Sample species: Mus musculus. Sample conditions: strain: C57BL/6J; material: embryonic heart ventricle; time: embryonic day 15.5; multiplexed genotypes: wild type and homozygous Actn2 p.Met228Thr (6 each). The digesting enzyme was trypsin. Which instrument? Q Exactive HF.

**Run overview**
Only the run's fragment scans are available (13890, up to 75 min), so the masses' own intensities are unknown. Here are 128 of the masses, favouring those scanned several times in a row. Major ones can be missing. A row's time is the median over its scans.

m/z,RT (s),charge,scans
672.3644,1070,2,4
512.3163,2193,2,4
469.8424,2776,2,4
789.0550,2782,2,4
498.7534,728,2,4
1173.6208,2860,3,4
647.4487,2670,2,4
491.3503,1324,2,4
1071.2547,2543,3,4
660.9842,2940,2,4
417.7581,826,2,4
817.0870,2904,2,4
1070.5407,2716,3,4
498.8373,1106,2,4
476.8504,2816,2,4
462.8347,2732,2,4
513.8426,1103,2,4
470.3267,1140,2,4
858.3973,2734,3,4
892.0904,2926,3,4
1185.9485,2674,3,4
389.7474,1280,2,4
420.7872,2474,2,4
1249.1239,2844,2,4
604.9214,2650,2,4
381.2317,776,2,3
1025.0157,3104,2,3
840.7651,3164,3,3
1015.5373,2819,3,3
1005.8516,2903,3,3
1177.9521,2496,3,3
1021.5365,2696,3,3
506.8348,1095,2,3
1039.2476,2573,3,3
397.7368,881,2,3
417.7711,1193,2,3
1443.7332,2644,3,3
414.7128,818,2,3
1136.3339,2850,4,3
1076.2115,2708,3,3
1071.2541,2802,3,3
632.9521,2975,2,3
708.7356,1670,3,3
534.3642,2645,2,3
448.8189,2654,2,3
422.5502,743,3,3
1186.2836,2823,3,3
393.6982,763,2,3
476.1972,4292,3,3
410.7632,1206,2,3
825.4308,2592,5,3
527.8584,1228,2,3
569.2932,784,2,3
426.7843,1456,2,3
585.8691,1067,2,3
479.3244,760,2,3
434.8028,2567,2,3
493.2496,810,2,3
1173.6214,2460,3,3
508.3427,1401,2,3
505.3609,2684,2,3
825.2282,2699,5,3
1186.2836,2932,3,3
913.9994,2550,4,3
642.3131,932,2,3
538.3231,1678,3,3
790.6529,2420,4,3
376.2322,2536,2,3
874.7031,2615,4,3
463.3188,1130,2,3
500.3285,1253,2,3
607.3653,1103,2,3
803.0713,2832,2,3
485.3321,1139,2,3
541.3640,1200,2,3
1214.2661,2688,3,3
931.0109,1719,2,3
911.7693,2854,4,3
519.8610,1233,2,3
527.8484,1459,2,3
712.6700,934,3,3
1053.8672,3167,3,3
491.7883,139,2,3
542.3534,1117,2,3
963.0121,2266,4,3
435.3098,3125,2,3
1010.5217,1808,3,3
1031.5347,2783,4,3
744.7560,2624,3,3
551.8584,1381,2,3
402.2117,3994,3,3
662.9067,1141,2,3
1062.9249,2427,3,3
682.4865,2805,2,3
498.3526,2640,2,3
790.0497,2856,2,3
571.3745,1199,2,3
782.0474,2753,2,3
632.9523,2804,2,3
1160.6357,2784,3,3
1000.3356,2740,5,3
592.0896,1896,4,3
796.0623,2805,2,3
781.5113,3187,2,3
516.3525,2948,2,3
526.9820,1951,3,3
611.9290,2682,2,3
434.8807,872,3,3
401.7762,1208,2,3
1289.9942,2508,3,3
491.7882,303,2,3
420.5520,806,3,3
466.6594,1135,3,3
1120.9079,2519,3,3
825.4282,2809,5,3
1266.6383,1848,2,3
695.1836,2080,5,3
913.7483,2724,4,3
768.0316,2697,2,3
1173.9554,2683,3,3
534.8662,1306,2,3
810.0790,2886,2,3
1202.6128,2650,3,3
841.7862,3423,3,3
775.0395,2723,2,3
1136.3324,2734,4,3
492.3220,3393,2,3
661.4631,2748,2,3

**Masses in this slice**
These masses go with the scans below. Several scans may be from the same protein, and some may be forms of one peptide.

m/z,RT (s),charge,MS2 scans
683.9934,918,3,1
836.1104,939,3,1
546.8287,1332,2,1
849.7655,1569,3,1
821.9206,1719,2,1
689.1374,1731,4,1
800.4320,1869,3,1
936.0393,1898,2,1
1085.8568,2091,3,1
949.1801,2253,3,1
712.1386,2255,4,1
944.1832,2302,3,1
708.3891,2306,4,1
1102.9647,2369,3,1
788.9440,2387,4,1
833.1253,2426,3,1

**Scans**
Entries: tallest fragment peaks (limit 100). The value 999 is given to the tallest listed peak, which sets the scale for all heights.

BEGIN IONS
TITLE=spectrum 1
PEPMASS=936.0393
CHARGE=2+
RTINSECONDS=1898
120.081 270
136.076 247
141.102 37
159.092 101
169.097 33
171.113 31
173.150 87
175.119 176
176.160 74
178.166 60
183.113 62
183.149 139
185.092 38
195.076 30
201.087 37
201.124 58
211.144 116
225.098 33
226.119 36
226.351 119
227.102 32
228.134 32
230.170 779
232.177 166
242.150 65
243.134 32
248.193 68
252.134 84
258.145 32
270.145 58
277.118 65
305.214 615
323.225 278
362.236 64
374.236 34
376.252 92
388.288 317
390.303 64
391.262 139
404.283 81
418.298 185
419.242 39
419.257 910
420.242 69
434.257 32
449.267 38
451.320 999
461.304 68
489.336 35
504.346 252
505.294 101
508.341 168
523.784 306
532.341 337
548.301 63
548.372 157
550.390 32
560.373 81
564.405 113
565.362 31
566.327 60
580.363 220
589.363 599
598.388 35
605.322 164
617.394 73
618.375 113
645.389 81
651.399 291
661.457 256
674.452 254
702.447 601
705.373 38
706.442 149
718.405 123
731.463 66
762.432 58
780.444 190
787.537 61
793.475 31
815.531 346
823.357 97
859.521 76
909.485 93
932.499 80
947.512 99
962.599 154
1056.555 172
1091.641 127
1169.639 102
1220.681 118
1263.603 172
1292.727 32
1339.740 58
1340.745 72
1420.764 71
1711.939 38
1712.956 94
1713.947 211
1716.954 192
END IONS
Rank 1: [+304.2071]-NIGILFEEAEK[+304.2071]
How sure: 0.99
Fragment annotation: 120.081 is immonium F, 171.113 is int(IG), 201.087 is int(EA), 277.118 is int(FE), 305.214 is whole tag, 391.262 is a1, 419.257 is b1, 451.320 is y1, 504.346 is a2, 532.341 is b2, 580.363 is y2, 589.363 is b3, 651.399 is y3, 674.452 is a4, 702.447 is b4, 718.405 is y10-NH3 2+, 762.432 is y4-H2O, 780.444 is y4, 787.537 is a5, 815.531 is b5, 909.485 is y5, 962.599 is b6, 1056.555 is y6, 1091.641 is b7, 1169.639 is y7, 1220.681 is b8, 1339.740 is y9, 1340.745 is y9 13C, 1420.764 is b10

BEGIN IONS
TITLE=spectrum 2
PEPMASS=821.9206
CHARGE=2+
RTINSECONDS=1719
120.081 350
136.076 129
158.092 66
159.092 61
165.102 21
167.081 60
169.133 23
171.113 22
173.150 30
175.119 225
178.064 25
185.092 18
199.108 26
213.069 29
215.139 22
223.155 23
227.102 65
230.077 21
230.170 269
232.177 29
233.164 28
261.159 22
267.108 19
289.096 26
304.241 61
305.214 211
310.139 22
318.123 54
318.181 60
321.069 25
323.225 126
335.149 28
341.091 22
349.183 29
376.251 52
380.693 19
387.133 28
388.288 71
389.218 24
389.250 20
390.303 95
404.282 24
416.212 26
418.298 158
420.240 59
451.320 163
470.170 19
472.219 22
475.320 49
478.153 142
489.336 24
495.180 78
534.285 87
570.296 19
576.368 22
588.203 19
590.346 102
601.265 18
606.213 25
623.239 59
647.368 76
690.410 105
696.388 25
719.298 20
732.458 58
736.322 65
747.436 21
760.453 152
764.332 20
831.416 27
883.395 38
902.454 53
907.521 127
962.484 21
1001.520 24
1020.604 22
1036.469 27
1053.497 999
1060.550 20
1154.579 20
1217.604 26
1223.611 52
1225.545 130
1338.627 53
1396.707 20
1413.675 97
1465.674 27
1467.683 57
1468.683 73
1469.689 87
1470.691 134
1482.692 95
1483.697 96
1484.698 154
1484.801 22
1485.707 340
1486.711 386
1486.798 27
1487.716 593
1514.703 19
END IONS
Rank 1: [+304.2071]-LGDGLFLQC[+57.0215]C[+57.0215]R
How sure: 0.99
Fragment annotation: 120.081 is immonium F, 158.092 is y1-NH3, 175.119 is y1, 230.077 is int(GDG), 305.214 is whole tag, 318.123 is y2-NH3, 318.181 is int(GLF), 335.149 is y2, 389.218 is int(FLQ), 390.303 is a1, 418.298 is b1, 475.320 is b2, 478.153 is y3-NH3, 495.180 is y3, 590.346 is b3, 606.213 is y4-NH3, 623.239 is y4, 647.368 is b4, 719.298 is y5-NH3, 732.458 is a5, 736.322 is y5, 760.453 is b5, 883.395 is y6, 907.521 is b6, 1020.604 is b7, 1036.469 is y8-NH3, 1053.497 is y8, 1225.545 is y10

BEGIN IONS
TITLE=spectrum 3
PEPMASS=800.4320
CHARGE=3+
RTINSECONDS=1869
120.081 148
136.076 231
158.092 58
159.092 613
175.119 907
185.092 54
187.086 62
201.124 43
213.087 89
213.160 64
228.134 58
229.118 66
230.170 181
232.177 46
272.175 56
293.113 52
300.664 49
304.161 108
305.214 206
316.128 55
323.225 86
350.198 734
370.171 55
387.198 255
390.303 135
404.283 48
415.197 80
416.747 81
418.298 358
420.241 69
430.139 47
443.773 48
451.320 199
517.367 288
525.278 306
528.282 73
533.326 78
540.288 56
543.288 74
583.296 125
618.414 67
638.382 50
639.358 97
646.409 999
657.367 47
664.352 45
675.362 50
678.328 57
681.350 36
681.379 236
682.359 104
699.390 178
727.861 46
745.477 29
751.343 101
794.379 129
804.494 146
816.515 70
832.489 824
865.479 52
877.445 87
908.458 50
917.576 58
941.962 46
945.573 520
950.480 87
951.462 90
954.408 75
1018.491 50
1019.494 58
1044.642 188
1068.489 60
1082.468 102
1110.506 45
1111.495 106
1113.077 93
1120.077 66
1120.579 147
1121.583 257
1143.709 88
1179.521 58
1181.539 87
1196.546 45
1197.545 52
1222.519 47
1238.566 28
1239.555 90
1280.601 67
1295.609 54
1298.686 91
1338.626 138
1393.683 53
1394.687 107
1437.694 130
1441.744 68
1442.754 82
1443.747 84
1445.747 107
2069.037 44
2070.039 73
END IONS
Rank 1: [+304.2071]-LVEWIVVQC[+57.0215]GPDVGRPDR
How sure: 0.99
Fragment annotation: 158.092 is y1-NH3, 159.092 is immonium W, 175.119 is y1, 185.092 is int(PD-CO), 201.124 is int(VE-CO), 213.087 is int(PD), 213.160 is int(IV), 228.134 is int(VQ), 229.118 is int(VE), 300.664 is y5 2+, 305.214 is whole tag, 316.128 is int(EW), 350.198 is y6 2+, 370.171 is y3-NH3, 387.198 is y3, 390.303 is a1, 415.197 is int(VEW), 418.298 is b1, 430.139 is int(C[+57.0215]GPD), 517.367 is b2, 525.278 is int(PDVGR), 528.282 is int(VEWI), 583.296 is y5-NH3, 618.414 is a3, 646.409 is b3, 678.328 is y12 2+, 681.379 is y6-H2O, 682.359 is y6-NH3, 699.390 is y6, 727.861 is y13 2+, 804.494 is a4, 832.489 is b4, 877.445 is y15 2+, 917.576 is a5, 941.962 is y16 2+, 945.573 is b5, 950.480 is y9-H2O, 951.462 is y9-NH3, 1044.642 is b6, 1110.506 is y10-H2O, 1111.495 is y10-NH3, 1143.709 is b7, 1238.566 is y11-H2O, 1239.555 is y11-NH3, 1338.626 is y12-NH3, 1437.694 is y13-NH3

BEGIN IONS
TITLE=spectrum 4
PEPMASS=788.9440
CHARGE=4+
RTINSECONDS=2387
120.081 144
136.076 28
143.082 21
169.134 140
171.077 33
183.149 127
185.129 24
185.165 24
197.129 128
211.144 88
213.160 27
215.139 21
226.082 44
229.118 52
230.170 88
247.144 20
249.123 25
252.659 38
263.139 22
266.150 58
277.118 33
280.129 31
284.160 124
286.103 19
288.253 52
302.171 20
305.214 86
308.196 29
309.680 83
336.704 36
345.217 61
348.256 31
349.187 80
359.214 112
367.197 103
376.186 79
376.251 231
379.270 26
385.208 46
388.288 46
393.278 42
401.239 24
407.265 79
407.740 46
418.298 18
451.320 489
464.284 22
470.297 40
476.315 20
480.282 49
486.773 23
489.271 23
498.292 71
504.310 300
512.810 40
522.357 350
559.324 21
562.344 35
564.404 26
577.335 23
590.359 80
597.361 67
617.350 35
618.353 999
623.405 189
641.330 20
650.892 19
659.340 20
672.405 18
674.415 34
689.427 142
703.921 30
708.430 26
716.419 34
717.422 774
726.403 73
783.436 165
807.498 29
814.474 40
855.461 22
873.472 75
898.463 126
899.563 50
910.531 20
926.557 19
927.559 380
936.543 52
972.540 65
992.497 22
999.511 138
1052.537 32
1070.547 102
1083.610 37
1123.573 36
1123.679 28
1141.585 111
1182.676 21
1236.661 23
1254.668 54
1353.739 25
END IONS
Rank 1: [+304.2071]-AQNVPLPVSTLVEFVIAATDC[+57.0215]TAK[+304.2071]
How sure: 0.99
Fragment annotation: 120.081 is immonium F, 143.082 is int(AA), 169.134 is int(VP-CO), 183.149 is int(PL-CO), 185.129 is int(IA), 185.165 is int(LV-CO), 197.129 is int(VP), 211.144 is int(PL), 213.160 is int(LV), 215.139 is int(TL), 229.118 is int(VE), 247.144 is int(FV), 249.123 is int(EF-CO), 266.150 is int(PVS-H2O), 277.118 is int(EF), 284.160 is int(PVS), 302.171 is int(STL), 305.214 is whole tag, 308.196 is int(PLP), 348.256 is a1, 376.186 is int(VEF), 376.251 is b1, 385.208 is int(PVST), 401.239 is int(VSTL), 407.265 is int(VPLP), 451.320 is y1, 476.315 is a2, 489.271 is int(LVEF), 498.292 is int(PVSTL), 504.310 is b2, 522.357 is y2, 590.359 is a3, 597.361 is int(PVSTLV), 618.353 is b3, 623.405 is y3, 689.427 is a4, 717.422 is b4, 783.436 is y4, 814.474 is b5, 898.463 is y5, 899.563 is a6, 910.531 is b6-NH3, 927.559 is b6, 999.511 is y6, 1052.537 is y7-H2O, 1070.547 is y7, 1123.573 is y8-H2O, 1123.679 is b8, 1141.585 is y8, 1236.661 is y9-H2O, 1254.668 is y9, 1353.739 is y10

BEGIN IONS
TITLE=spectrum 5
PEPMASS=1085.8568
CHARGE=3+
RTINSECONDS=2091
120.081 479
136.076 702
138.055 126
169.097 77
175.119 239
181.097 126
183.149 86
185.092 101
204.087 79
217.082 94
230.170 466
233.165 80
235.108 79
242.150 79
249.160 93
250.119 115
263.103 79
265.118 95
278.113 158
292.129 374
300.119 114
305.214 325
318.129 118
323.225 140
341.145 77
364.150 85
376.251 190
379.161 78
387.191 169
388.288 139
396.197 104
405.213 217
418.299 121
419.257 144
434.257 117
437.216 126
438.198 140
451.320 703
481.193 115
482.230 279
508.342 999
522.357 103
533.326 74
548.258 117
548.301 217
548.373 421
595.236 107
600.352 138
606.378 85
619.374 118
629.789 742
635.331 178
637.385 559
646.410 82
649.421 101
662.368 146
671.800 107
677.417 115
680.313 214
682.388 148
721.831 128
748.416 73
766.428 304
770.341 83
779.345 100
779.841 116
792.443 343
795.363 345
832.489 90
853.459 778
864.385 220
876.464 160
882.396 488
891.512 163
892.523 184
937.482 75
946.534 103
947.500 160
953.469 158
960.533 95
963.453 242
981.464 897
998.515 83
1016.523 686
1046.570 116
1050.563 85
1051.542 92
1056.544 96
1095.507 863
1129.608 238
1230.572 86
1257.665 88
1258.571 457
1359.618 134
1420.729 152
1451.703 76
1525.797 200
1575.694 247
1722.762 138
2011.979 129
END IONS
Rank 1: [+304.2071]-NESC[+57.0215]SVNYTTDFIYQLYSEEGK[+304.2071]
How sure: 0.99
Fragment annotation: 120.081 is immonium F, 136.076 is immonium Y, 217.082 is int(ES), 235.108 is int(DF-CO), 242.150 is int(QL), 250.119 is int(NY-CO), 263.103 is int(DF), 265.118 is int(YT), 278.113 is int(NY), 292.129 is int(YQ), 300.119 is int(TTD-H2O), 305.214 is whole tag, 318.129 is int(TTD), 364.150 is int(TDF), 379.161 is int(NYT), 405.213 is int(IYQ), 419.257 is b1, 451.320 is y1, 481.193 is int(YTTD), 508.342 is y2, 548.301 is b2, 619.374 is y3-H2O, 635.331 is b3, 637.385 is y3, 748.416 is y4-H2O, 766.428 is y4, 795.363 is b4, 853.459 is y5, 864.385 is b5-H2O, 882.396 is b5, 953.469 is a6, 963.453 is b6-H2O, 981.464 is b6, 998.515 is y6-H2O, 1016.523 is y6, 1095.507 is b7, 1129.608 is y7, 1230.572 is a8, 1257.665 is y8, 1258.571 is b8, 1359.618 is b9, 1420.729 is y9, 1575.694 is b11, 1722.762 is b12

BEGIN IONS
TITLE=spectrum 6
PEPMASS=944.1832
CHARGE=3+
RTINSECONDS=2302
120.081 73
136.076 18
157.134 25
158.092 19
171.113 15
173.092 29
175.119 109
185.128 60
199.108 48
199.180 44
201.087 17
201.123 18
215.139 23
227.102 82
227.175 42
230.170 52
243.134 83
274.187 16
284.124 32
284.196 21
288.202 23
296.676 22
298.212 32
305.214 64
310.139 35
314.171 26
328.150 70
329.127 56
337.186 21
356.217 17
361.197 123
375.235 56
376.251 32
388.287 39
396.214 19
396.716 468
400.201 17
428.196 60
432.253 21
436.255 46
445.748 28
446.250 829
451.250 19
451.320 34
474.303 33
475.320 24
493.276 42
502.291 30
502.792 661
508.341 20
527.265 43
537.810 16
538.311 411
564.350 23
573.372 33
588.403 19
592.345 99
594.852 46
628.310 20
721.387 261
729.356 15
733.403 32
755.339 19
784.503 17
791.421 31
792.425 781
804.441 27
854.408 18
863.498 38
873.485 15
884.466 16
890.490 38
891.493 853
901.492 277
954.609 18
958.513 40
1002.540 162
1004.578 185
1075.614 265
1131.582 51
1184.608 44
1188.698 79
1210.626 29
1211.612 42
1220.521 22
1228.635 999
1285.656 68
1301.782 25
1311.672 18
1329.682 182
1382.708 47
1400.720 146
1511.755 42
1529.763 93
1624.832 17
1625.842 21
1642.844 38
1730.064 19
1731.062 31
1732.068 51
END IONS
Rank 1: [+304.2071]-MGVEAVIALLEATPETPAC[+57.0215]VVSLR
How sure: 0.99
Fragment annotation: 157.134 is int(IA-CO), 158.092 is y1-NH3, 171.113 is int(AV), 173.092 is int(AT), 175.119 is y1, 185.128 is int(IA), 199.108 is int(TP), 199.180 is int(LL-CO), 201.087 is int(EA), 201.123 is int(SL), 215.139 is int(LE-CO), 227.102 is int(PE), 227.175 is int(LL), 243.134 is int(LE), 284.196 is int(AVI), 288.202 is y2, 298.212 is int(IAL), 305.214 is whole tag, 310.139 is int(TPE-H2O), 314.171 is int(LEA), 328.150 is int(TPE), 329.127 is int(PAC[+57.0215]), 356.217 is int(LLE), 375.235 is y3, 428.196 is int(PAC[+57.0215]V), 436.255 is b1, 451.250 is y8 2+, 474.303 is y4, 493.276 is b2, 527.265 is int(PAC[+57.0215]VV), 564.350 is a3, 573.372 is y5, 592.345 is b3, 721.387 is b4, 733.403 is y6, 792.425 is b5, 804.441 is y7, 863.498 is a6, 873.485 is b6-H2O, 884.466 is y8-NH3, 891.493 is b6, 901.492 is y8, 1002.540 is y9, 1004.578 is b7, 1075.614 is b8, 1131.582 is y10, 1188.698 is b9, 1210.626 is y11-H2O, 1211.612 is y11-NH3, 1228.635 is y11, 1301.782 is b10, 1311.672 is y12-H2O, 1329.682 is y12, 1382.708 is y13-H2O, 1400.720 is y13, 1511.755 is y14-H2O, 1529.763 is y14, 1624.832 is y15-H2O, 1625.842 is y15-H2O 13C, 1642.844 is y15

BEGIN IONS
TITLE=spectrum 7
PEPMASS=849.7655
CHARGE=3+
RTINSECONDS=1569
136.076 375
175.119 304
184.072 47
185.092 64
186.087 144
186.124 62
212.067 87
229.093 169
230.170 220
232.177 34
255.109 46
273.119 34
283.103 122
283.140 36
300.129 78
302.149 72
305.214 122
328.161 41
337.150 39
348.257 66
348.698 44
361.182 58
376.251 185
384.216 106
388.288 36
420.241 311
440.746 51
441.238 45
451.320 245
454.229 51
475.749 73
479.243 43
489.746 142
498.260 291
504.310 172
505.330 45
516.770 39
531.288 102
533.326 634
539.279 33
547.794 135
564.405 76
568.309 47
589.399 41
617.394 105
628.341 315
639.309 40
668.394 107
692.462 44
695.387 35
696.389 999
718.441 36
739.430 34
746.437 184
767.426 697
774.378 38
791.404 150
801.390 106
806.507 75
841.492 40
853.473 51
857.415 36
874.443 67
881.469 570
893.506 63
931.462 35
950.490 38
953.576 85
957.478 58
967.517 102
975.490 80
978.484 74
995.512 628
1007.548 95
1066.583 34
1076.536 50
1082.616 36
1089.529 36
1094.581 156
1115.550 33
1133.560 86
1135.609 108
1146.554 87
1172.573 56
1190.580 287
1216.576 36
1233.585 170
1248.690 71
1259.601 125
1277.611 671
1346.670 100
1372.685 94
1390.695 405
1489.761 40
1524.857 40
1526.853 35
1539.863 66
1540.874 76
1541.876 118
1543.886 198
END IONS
Rank 1: none found
Some peaks fit a peptide that may have been co-isolated: [+304.2071]-AQLEFNQIK[+304.2071] (2+, m/z 850.01): 451.320 is y1, 504.310 is b2, 564.405 is y2, 617.394 is b3, 692.462 is y3, 746.437 is b4, 806.507 is y4, 893.506 is b5, 953.576 is y5, 1007.548 is b6, 1082.616 is y6, 1135.609 is b7, 1248.690 is b8

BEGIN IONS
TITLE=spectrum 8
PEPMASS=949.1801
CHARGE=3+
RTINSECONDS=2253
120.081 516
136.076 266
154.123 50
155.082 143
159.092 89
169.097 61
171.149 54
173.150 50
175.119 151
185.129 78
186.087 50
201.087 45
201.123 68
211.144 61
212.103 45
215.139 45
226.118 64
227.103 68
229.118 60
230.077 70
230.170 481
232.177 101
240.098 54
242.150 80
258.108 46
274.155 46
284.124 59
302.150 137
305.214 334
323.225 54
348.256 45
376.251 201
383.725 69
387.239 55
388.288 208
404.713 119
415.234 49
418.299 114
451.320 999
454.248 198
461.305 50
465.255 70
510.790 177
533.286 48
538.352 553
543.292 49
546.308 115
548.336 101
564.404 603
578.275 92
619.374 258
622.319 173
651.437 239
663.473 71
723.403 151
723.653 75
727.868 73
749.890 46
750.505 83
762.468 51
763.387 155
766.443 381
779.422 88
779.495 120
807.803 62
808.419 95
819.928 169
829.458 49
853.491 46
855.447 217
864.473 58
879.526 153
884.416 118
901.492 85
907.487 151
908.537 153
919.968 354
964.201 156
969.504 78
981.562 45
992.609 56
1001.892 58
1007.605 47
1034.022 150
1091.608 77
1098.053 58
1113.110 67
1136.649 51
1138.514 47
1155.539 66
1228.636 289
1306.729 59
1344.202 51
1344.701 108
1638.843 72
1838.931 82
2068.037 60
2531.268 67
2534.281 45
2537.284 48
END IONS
Rank 1: [+304.2071]-AMDFDRDVLSALAEVEQLSK[+304.2071]
How sure: 0.99
Fragment annotation: 120.081 is immonium F, 305.214 is whole tag, 348.256 is a1, 376.251 is b1, 451.320 is y1, 538.352 is y2, 578.275 is b7 2+, 622.319 is b3, 651.437 is y3, 727.868 is b10 2+, 762.468 is y4-NH3, 763.387 is b11 2+, 779.495 is y4, 819.928 is b12 2+, 855.447 is b13 2+, 884.416 is b5, 908.537 is y5, 919.968 is b14 2+, 969.504 is b15 2+, 981.562 is y15 2+, 1007.605 is y6, 1034.022 is b16 2+, 1098.053 is b17 2+, 1136.649 is y7, 1138.514 is b7-NH3, 1155.539 is b7, 1638.843 is b12, 1838.931 is b14

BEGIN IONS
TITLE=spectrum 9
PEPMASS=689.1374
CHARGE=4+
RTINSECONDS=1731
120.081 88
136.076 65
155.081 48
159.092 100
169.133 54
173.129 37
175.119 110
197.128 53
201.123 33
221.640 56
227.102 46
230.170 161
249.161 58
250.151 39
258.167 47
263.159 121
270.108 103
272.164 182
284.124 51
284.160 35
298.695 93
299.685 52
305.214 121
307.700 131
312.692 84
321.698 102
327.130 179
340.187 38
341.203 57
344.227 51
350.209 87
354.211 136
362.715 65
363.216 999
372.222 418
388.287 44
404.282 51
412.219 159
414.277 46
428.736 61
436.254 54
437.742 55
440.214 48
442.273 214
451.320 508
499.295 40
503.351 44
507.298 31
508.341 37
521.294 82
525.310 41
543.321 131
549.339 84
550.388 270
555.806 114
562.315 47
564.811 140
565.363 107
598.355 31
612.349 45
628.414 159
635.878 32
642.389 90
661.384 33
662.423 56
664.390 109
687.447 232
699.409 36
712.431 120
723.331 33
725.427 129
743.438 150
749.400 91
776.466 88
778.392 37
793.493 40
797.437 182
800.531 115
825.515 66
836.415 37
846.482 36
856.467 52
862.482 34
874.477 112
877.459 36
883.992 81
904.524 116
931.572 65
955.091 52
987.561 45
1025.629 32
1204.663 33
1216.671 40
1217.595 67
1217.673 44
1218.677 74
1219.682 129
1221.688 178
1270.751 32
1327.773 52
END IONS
Rank 1: [+304.2071]-HTVTMIPGDGIGPELMLHVK[+304.2071]
How sure: 0.99
Fragment annotation: 155.081 is int(PG), 173.129 is int(TV-CO), 201.123 is int(TV), 221.640 is b1 2+, 227.102 is int(PE), 263.159 is b2-H2O 2+, 270.108 is int(PGD), 272.164 is b2 2+, 284.124 is int(GPE), 305.214 is whole tag, 312.692 is b3-H2O 2+, 321.698 is b3 2+, 327.130 is int(PGDG), 340.187 is int(PEL), 344.227 is y3 2+, 363.216 is b4-H2O 2+, 372.222 is b4 2+, 414.277 is a1, 428.736 is b5-H2O 2+, 437.742 is b5 2+, 440.214 is int(PGDGI), 442.273 is b1, 451.320 is y1, 525.310 is b2-H2O, 543.321 is b2, 550.388 is y2, 562.315 is b8-H2O 2+, 635.878 is y8 2+, 642.389 is b3, 664.390 is y9 2+, 687.447 is y3, 725.427 is b4-H2O, 743.438 is b4, 800.531 is y4, 846.482 is a5, 856.467 is b5-H2O, 874.477 is b5, 883.992 is y14 2+, 931.572 is y5, 987.561 is b6, 1270.751 is y8, 1327.773 is y9

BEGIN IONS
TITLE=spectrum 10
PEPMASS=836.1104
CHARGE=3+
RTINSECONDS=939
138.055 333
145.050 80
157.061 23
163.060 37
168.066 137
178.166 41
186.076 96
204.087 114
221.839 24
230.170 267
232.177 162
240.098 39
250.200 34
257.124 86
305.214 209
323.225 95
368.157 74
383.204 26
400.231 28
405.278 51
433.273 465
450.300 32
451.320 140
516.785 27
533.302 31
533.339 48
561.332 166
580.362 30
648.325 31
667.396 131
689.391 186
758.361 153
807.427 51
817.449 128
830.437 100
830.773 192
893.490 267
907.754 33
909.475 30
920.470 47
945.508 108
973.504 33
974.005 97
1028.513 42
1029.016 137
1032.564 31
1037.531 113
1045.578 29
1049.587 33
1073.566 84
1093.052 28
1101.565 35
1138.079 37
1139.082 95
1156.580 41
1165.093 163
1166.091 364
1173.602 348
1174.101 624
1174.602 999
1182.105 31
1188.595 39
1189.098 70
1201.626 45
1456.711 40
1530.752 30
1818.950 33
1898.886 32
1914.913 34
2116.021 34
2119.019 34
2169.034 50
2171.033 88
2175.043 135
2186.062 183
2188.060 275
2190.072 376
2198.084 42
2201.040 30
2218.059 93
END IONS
Rank 1: [+304.2071]-QQQQQQQQQRPESEK[+304.2071]
How sure: 0.99
Fragment annotation: 305.214 is whole tag, 383.204 is int(RPE), 405.278 is a1, 433.273 is b1, 451.320 is y1, 516.785 is y6-NH3 2+, 533.339 is a2, 561.332 is b2, 580.362 is y2, 667.396 is y3, 689.391 is b3, 807.427 is b10 2+, 817.449 is b4, 830.437 is prec-NH3 3+, 830.773 is prec-NH3 3+ 13C, 893.490 is y5, 909.475 is y12 2+, 920.470 is b12 2+, 945.508 is b5, 973.504 is y13 2+, 1028.513 is b14 2+, 1029.016 is y14-NH3 2+, 1032.564 is y6-NH3, 1037.531 is y14 2+, 1045.578 is a6, 1049.587 is y6, 1073.566 is b6, 1201.626 is b7

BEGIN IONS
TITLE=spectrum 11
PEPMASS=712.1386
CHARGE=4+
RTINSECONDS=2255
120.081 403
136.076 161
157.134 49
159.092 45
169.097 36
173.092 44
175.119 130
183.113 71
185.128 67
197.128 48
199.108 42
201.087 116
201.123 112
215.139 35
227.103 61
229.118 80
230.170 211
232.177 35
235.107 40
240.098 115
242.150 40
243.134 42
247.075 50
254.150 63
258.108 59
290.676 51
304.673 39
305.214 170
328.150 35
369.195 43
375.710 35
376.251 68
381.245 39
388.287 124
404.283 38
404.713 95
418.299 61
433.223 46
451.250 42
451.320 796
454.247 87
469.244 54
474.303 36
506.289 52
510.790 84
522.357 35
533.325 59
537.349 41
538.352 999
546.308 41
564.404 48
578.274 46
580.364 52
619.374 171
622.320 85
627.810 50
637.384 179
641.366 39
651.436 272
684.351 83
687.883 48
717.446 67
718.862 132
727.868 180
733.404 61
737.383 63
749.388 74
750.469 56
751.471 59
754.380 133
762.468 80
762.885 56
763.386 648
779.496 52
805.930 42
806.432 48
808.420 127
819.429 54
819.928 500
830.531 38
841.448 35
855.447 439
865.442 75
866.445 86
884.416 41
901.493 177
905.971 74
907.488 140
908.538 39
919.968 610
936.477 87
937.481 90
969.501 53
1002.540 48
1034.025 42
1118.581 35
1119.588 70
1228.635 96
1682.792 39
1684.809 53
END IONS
Same neutral mass as scan 8, in a different charge state and at about the same time. The peaks in common include scan 8's b14 2+, b15 2+, b16 2+, y1, y2, y3, y4 and y5.
Rank 1: [+304.2071]-AMDFDRDVLSALAEVEQLSK[+304.2071]
How sure: 0.99
Fragment annotation: 120.081 is immonium F, 157.134 is int(AL-CO), 173.092 is int(AE-CO), 183.113 is int(LS-H2O), 185.128 is int(AL), 201.087 is int(AE), 201.123 is int(LS), 229.118 is int(EV), 240.098 is int(EQ-H2O), 242.150 is int(QL), 247.075 is int(MD), 258.108 is int(EQ), 305.214 is whole tag, 376.251 is b1, 381.245 is y4-H2O 2+, 451.320 is y1, 538.352 is y2, 578.274 is b7 2+, 622.320 is b3, 627.810 is b8 2+, 651.436 is y3, 684.351 is b9 2+, 718.862 is b10-H2O 2+, 727.868 is b10 2+, 754.380 is b11-H2O 2+, 762.468 is y4-NH3, 763.386 is b11 2+, 779.496 is y4, 819.928 is b12 2+, 855.447 is b13 2+, 884.416 is b5, 908.538 is y5, 919.968 is b14 2+, 969.501 is b15 2+, 1034.025 is b16 2+

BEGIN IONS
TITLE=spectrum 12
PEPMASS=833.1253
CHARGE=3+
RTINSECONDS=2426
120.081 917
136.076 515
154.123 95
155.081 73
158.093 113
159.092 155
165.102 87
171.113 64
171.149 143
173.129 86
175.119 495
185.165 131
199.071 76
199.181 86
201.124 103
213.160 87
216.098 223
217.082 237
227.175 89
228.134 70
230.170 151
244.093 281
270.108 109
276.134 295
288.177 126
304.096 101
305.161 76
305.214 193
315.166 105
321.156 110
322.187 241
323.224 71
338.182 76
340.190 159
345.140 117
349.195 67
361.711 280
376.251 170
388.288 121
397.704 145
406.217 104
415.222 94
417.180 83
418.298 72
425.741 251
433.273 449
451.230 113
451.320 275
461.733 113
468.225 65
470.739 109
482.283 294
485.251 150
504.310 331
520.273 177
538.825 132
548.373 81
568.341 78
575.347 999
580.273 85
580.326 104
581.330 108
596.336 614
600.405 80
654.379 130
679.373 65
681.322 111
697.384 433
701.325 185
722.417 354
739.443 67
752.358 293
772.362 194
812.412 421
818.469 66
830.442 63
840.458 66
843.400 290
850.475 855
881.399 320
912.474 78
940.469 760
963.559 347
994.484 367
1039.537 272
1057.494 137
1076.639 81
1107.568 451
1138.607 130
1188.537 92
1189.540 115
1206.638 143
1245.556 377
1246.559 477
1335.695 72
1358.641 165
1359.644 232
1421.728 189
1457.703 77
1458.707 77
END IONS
Rank 1: [+304.2071]-QAAFQLISQVILEATEEFR
How sure: 0.99
Fragment annotation: 120.081 is immonium F, 158.093 is y1-NH3, 175.119 is y1, 305.161 is y2-NH3, 305.214 is whole tag, 315.166 is int(SQV), 322.187 is y2, 415.222 is int(LEAT), 433.273 is b1, 451.230 is y3, 504.310 is b2, 575.347 is b3, 580.273 is y4, 681.322 is y5, 722.417 is b4, 752.358 is y6, 850.475 is b5, 881.399 is y7, 963.559 is b6, 994.484 is y8, 1076.639 is b7, 1107.568 is y9, 1206.638 is y10, 1421.728 is y12
Probably co-isolated: [+304.2071]-AGYTDQVVIGMDVAASEFYR (3+, m/z 832.75): 338.182 is y2, 485.251 is y3, 596.336 is b3, 697.384 is b4, 701.325 is y5, 772.362 is y6, 812.412 is b5, 843.400 is y7, 940.469 is b6, 1039.537 is b7, 1057.494 is y9, 1138.607 is b8, 1188.537 is y10, 1245.556 is y11, 1358.641 is y12, 1457.703 is y13

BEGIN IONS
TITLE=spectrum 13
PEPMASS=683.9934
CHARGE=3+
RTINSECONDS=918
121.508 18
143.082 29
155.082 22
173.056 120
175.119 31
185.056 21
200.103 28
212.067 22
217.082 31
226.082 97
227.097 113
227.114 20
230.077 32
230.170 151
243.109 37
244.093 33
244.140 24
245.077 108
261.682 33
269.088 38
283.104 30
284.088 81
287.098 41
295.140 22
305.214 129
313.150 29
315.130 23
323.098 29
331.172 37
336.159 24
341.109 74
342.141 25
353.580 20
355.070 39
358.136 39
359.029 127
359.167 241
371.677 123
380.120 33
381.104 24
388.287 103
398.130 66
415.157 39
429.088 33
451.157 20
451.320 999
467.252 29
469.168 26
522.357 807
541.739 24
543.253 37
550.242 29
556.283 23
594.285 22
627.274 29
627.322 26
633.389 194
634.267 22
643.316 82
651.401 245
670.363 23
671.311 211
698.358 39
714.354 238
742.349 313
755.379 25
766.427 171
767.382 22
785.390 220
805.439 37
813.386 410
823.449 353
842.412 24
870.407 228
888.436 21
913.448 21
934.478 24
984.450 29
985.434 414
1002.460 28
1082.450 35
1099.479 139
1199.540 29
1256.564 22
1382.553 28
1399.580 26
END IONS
Rank 1: DSRPSQAAGDNQGDEAK[+304.2071]
How sure: 0.99
Fragment annotation: 143.082 is int(AA), 173.056 is int(GD), 185.056 is b2-H2O, 200.103 is int(QA), 217.082 is int(DE-CO), 230.077 is int(DN), 243.109 is int(NQ), 244.093 is int(AGD), 244.140 is int(SR), 245.077 is int(DE), 261.682 is y2 2+, 287.098 is int(GDN), 295.140 is int(PSQ-H2O), 305.214 is whole tag, 313.150 is int(PSQ), 315.130 is int(AAGD), 331.172 is a3, 336.159 is b6 2+, 342.141 is b3-NH3, 358.136 is int(DNQ), 359.167 is b3, 371.677 is b7 2+, 415.157 is int(GDNQ), 451.320 is y1, 467.252 is y6-H2O 2+, 522.357 is y2, 543.253 is b5, 550.242 is b11 2+, 633.389 is y3-H2O, 634.267 is b13-NH3 2+, 643.316 is a6, 651.401 is y3, 671.311 is b6, 714.354 is a7, 742.349 is b7, 766.427 is y4, 785.390 is a8, 805.439 is y5-H2O, 813.386 is b8, 823.449 is y5, 842.412 is a9, 870.407 is b9, 934.478 is y6-NH3, 985.434 is b10, 1082.450 is b11-NH3, 1099.479 is b11, 1382.553 is b14-NH3, 1399.580 is b14

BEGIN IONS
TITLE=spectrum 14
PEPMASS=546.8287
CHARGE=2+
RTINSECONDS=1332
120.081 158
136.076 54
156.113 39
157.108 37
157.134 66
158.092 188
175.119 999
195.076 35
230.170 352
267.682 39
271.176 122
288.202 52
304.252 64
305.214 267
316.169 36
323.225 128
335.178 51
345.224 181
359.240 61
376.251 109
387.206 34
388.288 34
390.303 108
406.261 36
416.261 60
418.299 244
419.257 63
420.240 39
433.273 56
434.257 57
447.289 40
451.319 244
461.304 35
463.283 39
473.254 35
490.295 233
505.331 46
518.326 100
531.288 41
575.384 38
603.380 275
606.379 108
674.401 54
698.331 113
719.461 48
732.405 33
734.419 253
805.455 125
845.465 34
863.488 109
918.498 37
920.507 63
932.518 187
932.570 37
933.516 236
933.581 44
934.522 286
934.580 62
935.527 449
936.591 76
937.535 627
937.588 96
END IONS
Rank 1: [+304.2071]-NAIMAIR
How sure: 0.98
Fragment annotation: 157.108 is y1-H2O, 158.092 is y1-NH3, 175.119 is y1, 271.176 is y2-NH3, 288.202 is y2, 305.214 is whole tag, 316.169 is int(AIM), 359.240 is y3, 387.206 is int(AIMA), 419.257 is b1, 473.254 is y4-NH3, 490.295 is b2, 575.384 is a3, 603.380 is b3, 674.401 is y6, 734.419 is b4, 805.455 is b5

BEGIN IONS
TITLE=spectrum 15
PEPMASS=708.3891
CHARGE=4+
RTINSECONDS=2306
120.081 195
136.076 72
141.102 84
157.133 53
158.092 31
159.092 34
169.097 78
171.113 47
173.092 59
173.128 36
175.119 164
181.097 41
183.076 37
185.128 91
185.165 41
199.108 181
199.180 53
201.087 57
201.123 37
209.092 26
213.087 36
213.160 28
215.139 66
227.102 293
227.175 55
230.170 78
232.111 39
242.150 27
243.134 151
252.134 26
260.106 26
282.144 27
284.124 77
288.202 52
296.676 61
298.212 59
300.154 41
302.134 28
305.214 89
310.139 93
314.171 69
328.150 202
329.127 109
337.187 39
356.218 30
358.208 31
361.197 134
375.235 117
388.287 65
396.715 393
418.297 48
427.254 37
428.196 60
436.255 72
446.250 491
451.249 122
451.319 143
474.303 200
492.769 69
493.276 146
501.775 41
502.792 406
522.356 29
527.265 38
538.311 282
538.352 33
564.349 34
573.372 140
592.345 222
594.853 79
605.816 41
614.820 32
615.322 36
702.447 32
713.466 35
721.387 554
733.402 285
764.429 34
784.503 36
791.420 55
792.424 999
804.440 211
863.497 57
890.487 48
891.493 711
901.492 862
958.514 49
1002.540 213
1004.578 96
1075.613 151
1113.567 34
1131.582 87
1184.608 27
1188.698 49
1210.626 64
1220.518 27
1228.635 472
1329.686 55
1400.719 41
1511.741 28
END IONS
The same neutral mass as scan 6, at another charge and at about the same time. The peaks in common include that scan's y7, y8, y8 2+, y9, y10, y11, y12 and y13.
Rank 1: [+304.2071]-MGVEAVIALLEATPETPAC[+57.0215]VVSLR
How sure: 0.99
Fragment annotation: 141.102 is int(PA-CO), 157.133 is int(IA-CO), 158.092 is y1-NH3, 169.097 is int(PA), 171.113 is int(AV), 173.092 is int(AT), 173.128 is int(SL-CO), 175.119 is y1, 181.097 is int(TP-H2O), 183.076 is int(EA-H2O), 185.128 is int(IA), 185.165 is int(VI-CO), 199.108 is int(TP), 199.180 is int(LL-CO), 201.087 is int(EA), 201.123 is int(SL), 209.092 is int(PE-H2O), 213.160 is int(VI), 215.139 is int(LE-CO), 227.102 is int(PE), 227.175 is int(LL), 232.111 is int(C[+57.0215]V-CO), 243.134 is int(LE), 260.106 is int(C[+57.0215]V), 282.144 is int(VEA-H2O), 284.124 is int(EAT-H2O), 288.202 is y2, 298.212 is int(IAL), 300.154 is int(VEA), 302.134 is int(EAT), 305.214 is whole tag, 310.139 is int(TPE-H2O), 314.171 is int(LEA), 328.150 is int(TPE), 329.127 is int(PAC[+57.0215]), 356.218 is int(LLE), 358.208 is y3-NH3, 375.235 is y3, 427.254 is int(ALLE), 428.196 is int(PAC[+57.0215]V), 436.255 is b1, 451.249 is y8 2+, 474.303 is y4, 492.769 is y9-H2O 2+, 493.276 is b2, 501.775 is y9 2+, 527.265 is int(PAC[+57.0215]VV), 564.349 is a3, 573.372 is y5, 592.345 is b3, 605.816 is y11-H2O 2+, 614.820 is y11 2+, 615.322 is y11 2+ 13C, 721.387 is b4, 733.402 is y6, 764.429 is a5, 792.424 is b5, 804.440 is y7, 863.497 is a6, 891.493 is b6, 901.492 is y8, 1002.540 is y9, 1004.578 is b7, 1075.613 is b8, 1113.567 is y10-H2O, 1131.582 is y10, 1188.698 is b9, 1210.626 is y11-H2O, 1228.635 is y11, 1329.686 is y12, 1400.719 is y13, 1511.741 is y14-H2O

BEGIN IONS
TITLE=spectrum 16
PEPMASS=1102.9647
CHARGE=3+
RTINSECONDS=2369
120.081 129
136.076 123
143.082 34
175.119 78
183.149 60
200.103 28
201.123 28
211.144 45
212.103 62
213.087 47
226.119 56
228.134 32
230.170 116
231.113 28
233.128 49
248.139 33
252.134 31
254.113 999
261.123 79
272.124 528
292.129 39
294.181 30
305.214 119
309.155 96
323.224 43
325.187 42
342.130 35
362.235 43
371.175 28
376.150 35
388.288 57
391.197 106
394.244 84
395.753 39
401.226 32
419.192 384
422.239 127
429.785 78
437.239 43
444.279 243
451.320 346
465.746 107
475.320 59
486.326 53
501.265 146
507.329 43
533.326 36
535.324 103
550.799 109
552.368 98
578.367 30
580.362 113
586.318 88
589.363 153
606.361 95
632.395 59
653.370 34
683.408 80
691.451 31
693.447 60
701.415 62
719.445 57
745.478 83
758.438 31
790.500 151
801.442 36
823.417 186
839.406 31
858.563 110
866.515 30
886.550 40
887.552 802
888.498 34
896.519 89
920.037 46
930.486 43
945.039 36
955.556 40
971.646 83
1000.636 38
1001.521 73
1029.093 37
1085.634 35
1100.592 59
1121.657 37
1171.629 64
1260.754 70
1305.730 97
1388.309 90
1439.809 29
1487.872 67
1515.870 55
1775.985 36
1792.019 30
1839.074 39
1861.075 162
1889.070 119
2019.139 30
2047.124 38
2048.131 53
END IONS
Rank 1: [+42.0106]-TQFLPPNLLALFAPRDPIPYLPPLEK[+304.2071]
How sure: 0.99
Fragment annotation: 120.081 is immonium F, 136.076 is immonium Y, 183.149 is int(LP-CO), 211.144 is int(LP), 212.103 is int(PN), 213.087 is int(DP), 228.134 is int(NL), 233.128 is int(PY-CO), 254.113 is b2-H2O, 261.123 is int(PY), 272.124 is b2, 305.214 is whole tag, 309.155 is int(PPN), 325.187 is int(PNL), 391.197 is a3, 395.753 is y4 2+, 419.192 is b3, 422.239 is int(LPPN), 437.239 is int(PPLE), 444.279 is y5 2+, 451.320 is y1, 535.324 is int(PPNLL), 580.362 is y2, 606.361 is int(PPNLLA), 693.447 is y3, 790.500 is y4, 887.552 is y5, 920.037 is y13 2+, 955.556 is y14 2+, 1000.636 is y6, 1029.093 is y15 2+, 1085.634 is y16 2+, 1260.754 is y8, 1388.309 is y22 2+, 1839.074 is y13, 2019.139 is a18, 2047.124 is b18, 2048.131 is b18 13C

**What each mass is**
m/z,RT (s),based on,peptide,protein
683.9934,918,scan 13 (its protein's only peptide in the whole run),DSRPSQAAGDNQGDEAK[+304.2071],Thrap3 (rests on one peptide)
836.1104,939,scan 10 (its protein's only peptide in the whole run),[+304.2071]-QQQQQQQQQRPESEK[+304.2071],Dhx29 (rests on one peptide)
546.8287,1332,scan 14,[+304.2071]-NAIMAIR,Idh3g (or a close relative)
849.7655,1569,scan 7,unknown,-
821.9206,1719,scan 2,[+304.2071]-LGDGLFLQC[+57.0215]C[+57.0215]R,Idh3g
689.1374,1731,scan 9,[+304.2071]-HTVTMIPGDGIGPELMLHVK[+304.2071],Idh3g
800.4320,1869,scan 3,[+304.2071]-LVEWIVVQC[+57.0215]GPDVGRPDR,Tagln
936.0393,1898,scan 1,[+304.2071]-NIGILFEEAEK[+304.2071],Lamb1
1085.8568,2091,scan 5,[+304.2071]-NESC[+57.0215]SVNYTTDFIYQLYSEEGK[+304.2071],Pfkp
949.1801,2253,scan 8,[+304.2071]-AMDFDRDVLSALAEVEQLSK[+304.2071],Lamb1
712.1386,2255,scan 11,[+304.2071]-AMDFDRDVLSALAEVEQLSK[+304.2071],Lamb1
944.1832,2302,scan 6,[+304.2071]-MGVEAVIALLEATPETPAC[+57.0215]VVSLR,Pfkp
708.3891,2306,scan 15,[+304.2071]-MGVEAVIALLEATPETPAC[+57.0215]VVSLR,Pfkp
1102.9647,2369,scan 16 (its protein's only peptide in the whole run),[+42.0106]-TQFLPPNLLALFAPRDPIPYLPPLEK[+304.2071],Snrnp70 (rests on one peptide)
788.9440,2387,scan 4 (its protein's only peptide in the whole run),[+304.2071]-AQNVPLPVSTLVEFVIAATDC[+57.0215]TAK[+304.2071],Ahsg (rests on one peptide)
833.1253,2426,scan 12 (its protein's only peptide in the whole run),[+304.2071]-QAAFQLISQVILEATEEFR,Akap1 (rests on one peptide)

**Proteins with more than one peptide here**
- Scans 1, 8 and 11: 2 peptides of Laminin subunit beta-1 (Lamb1, P02469). These scans cover residues 1245-1255 and 1444-1463 of its 1786 residues.
- Scans 2, 9 and 14: 3 peptides of Isocitrate dehydrogenase [NAD] subunit gamma 1, mitochondrial (Idh3g, P70404). These scans cover residues 55-74, 102-108 and 227-237 of its 393 residues. 1 of the peptides could also come from a close relative.
- Scans 5, 6 and 15: 2 peptides of ATP-dependent 6-phosphofructokinase, platelet type (Pfkp, Q9WUA3). These scans cover residues 324-347 and 637-658 of its 784 residues.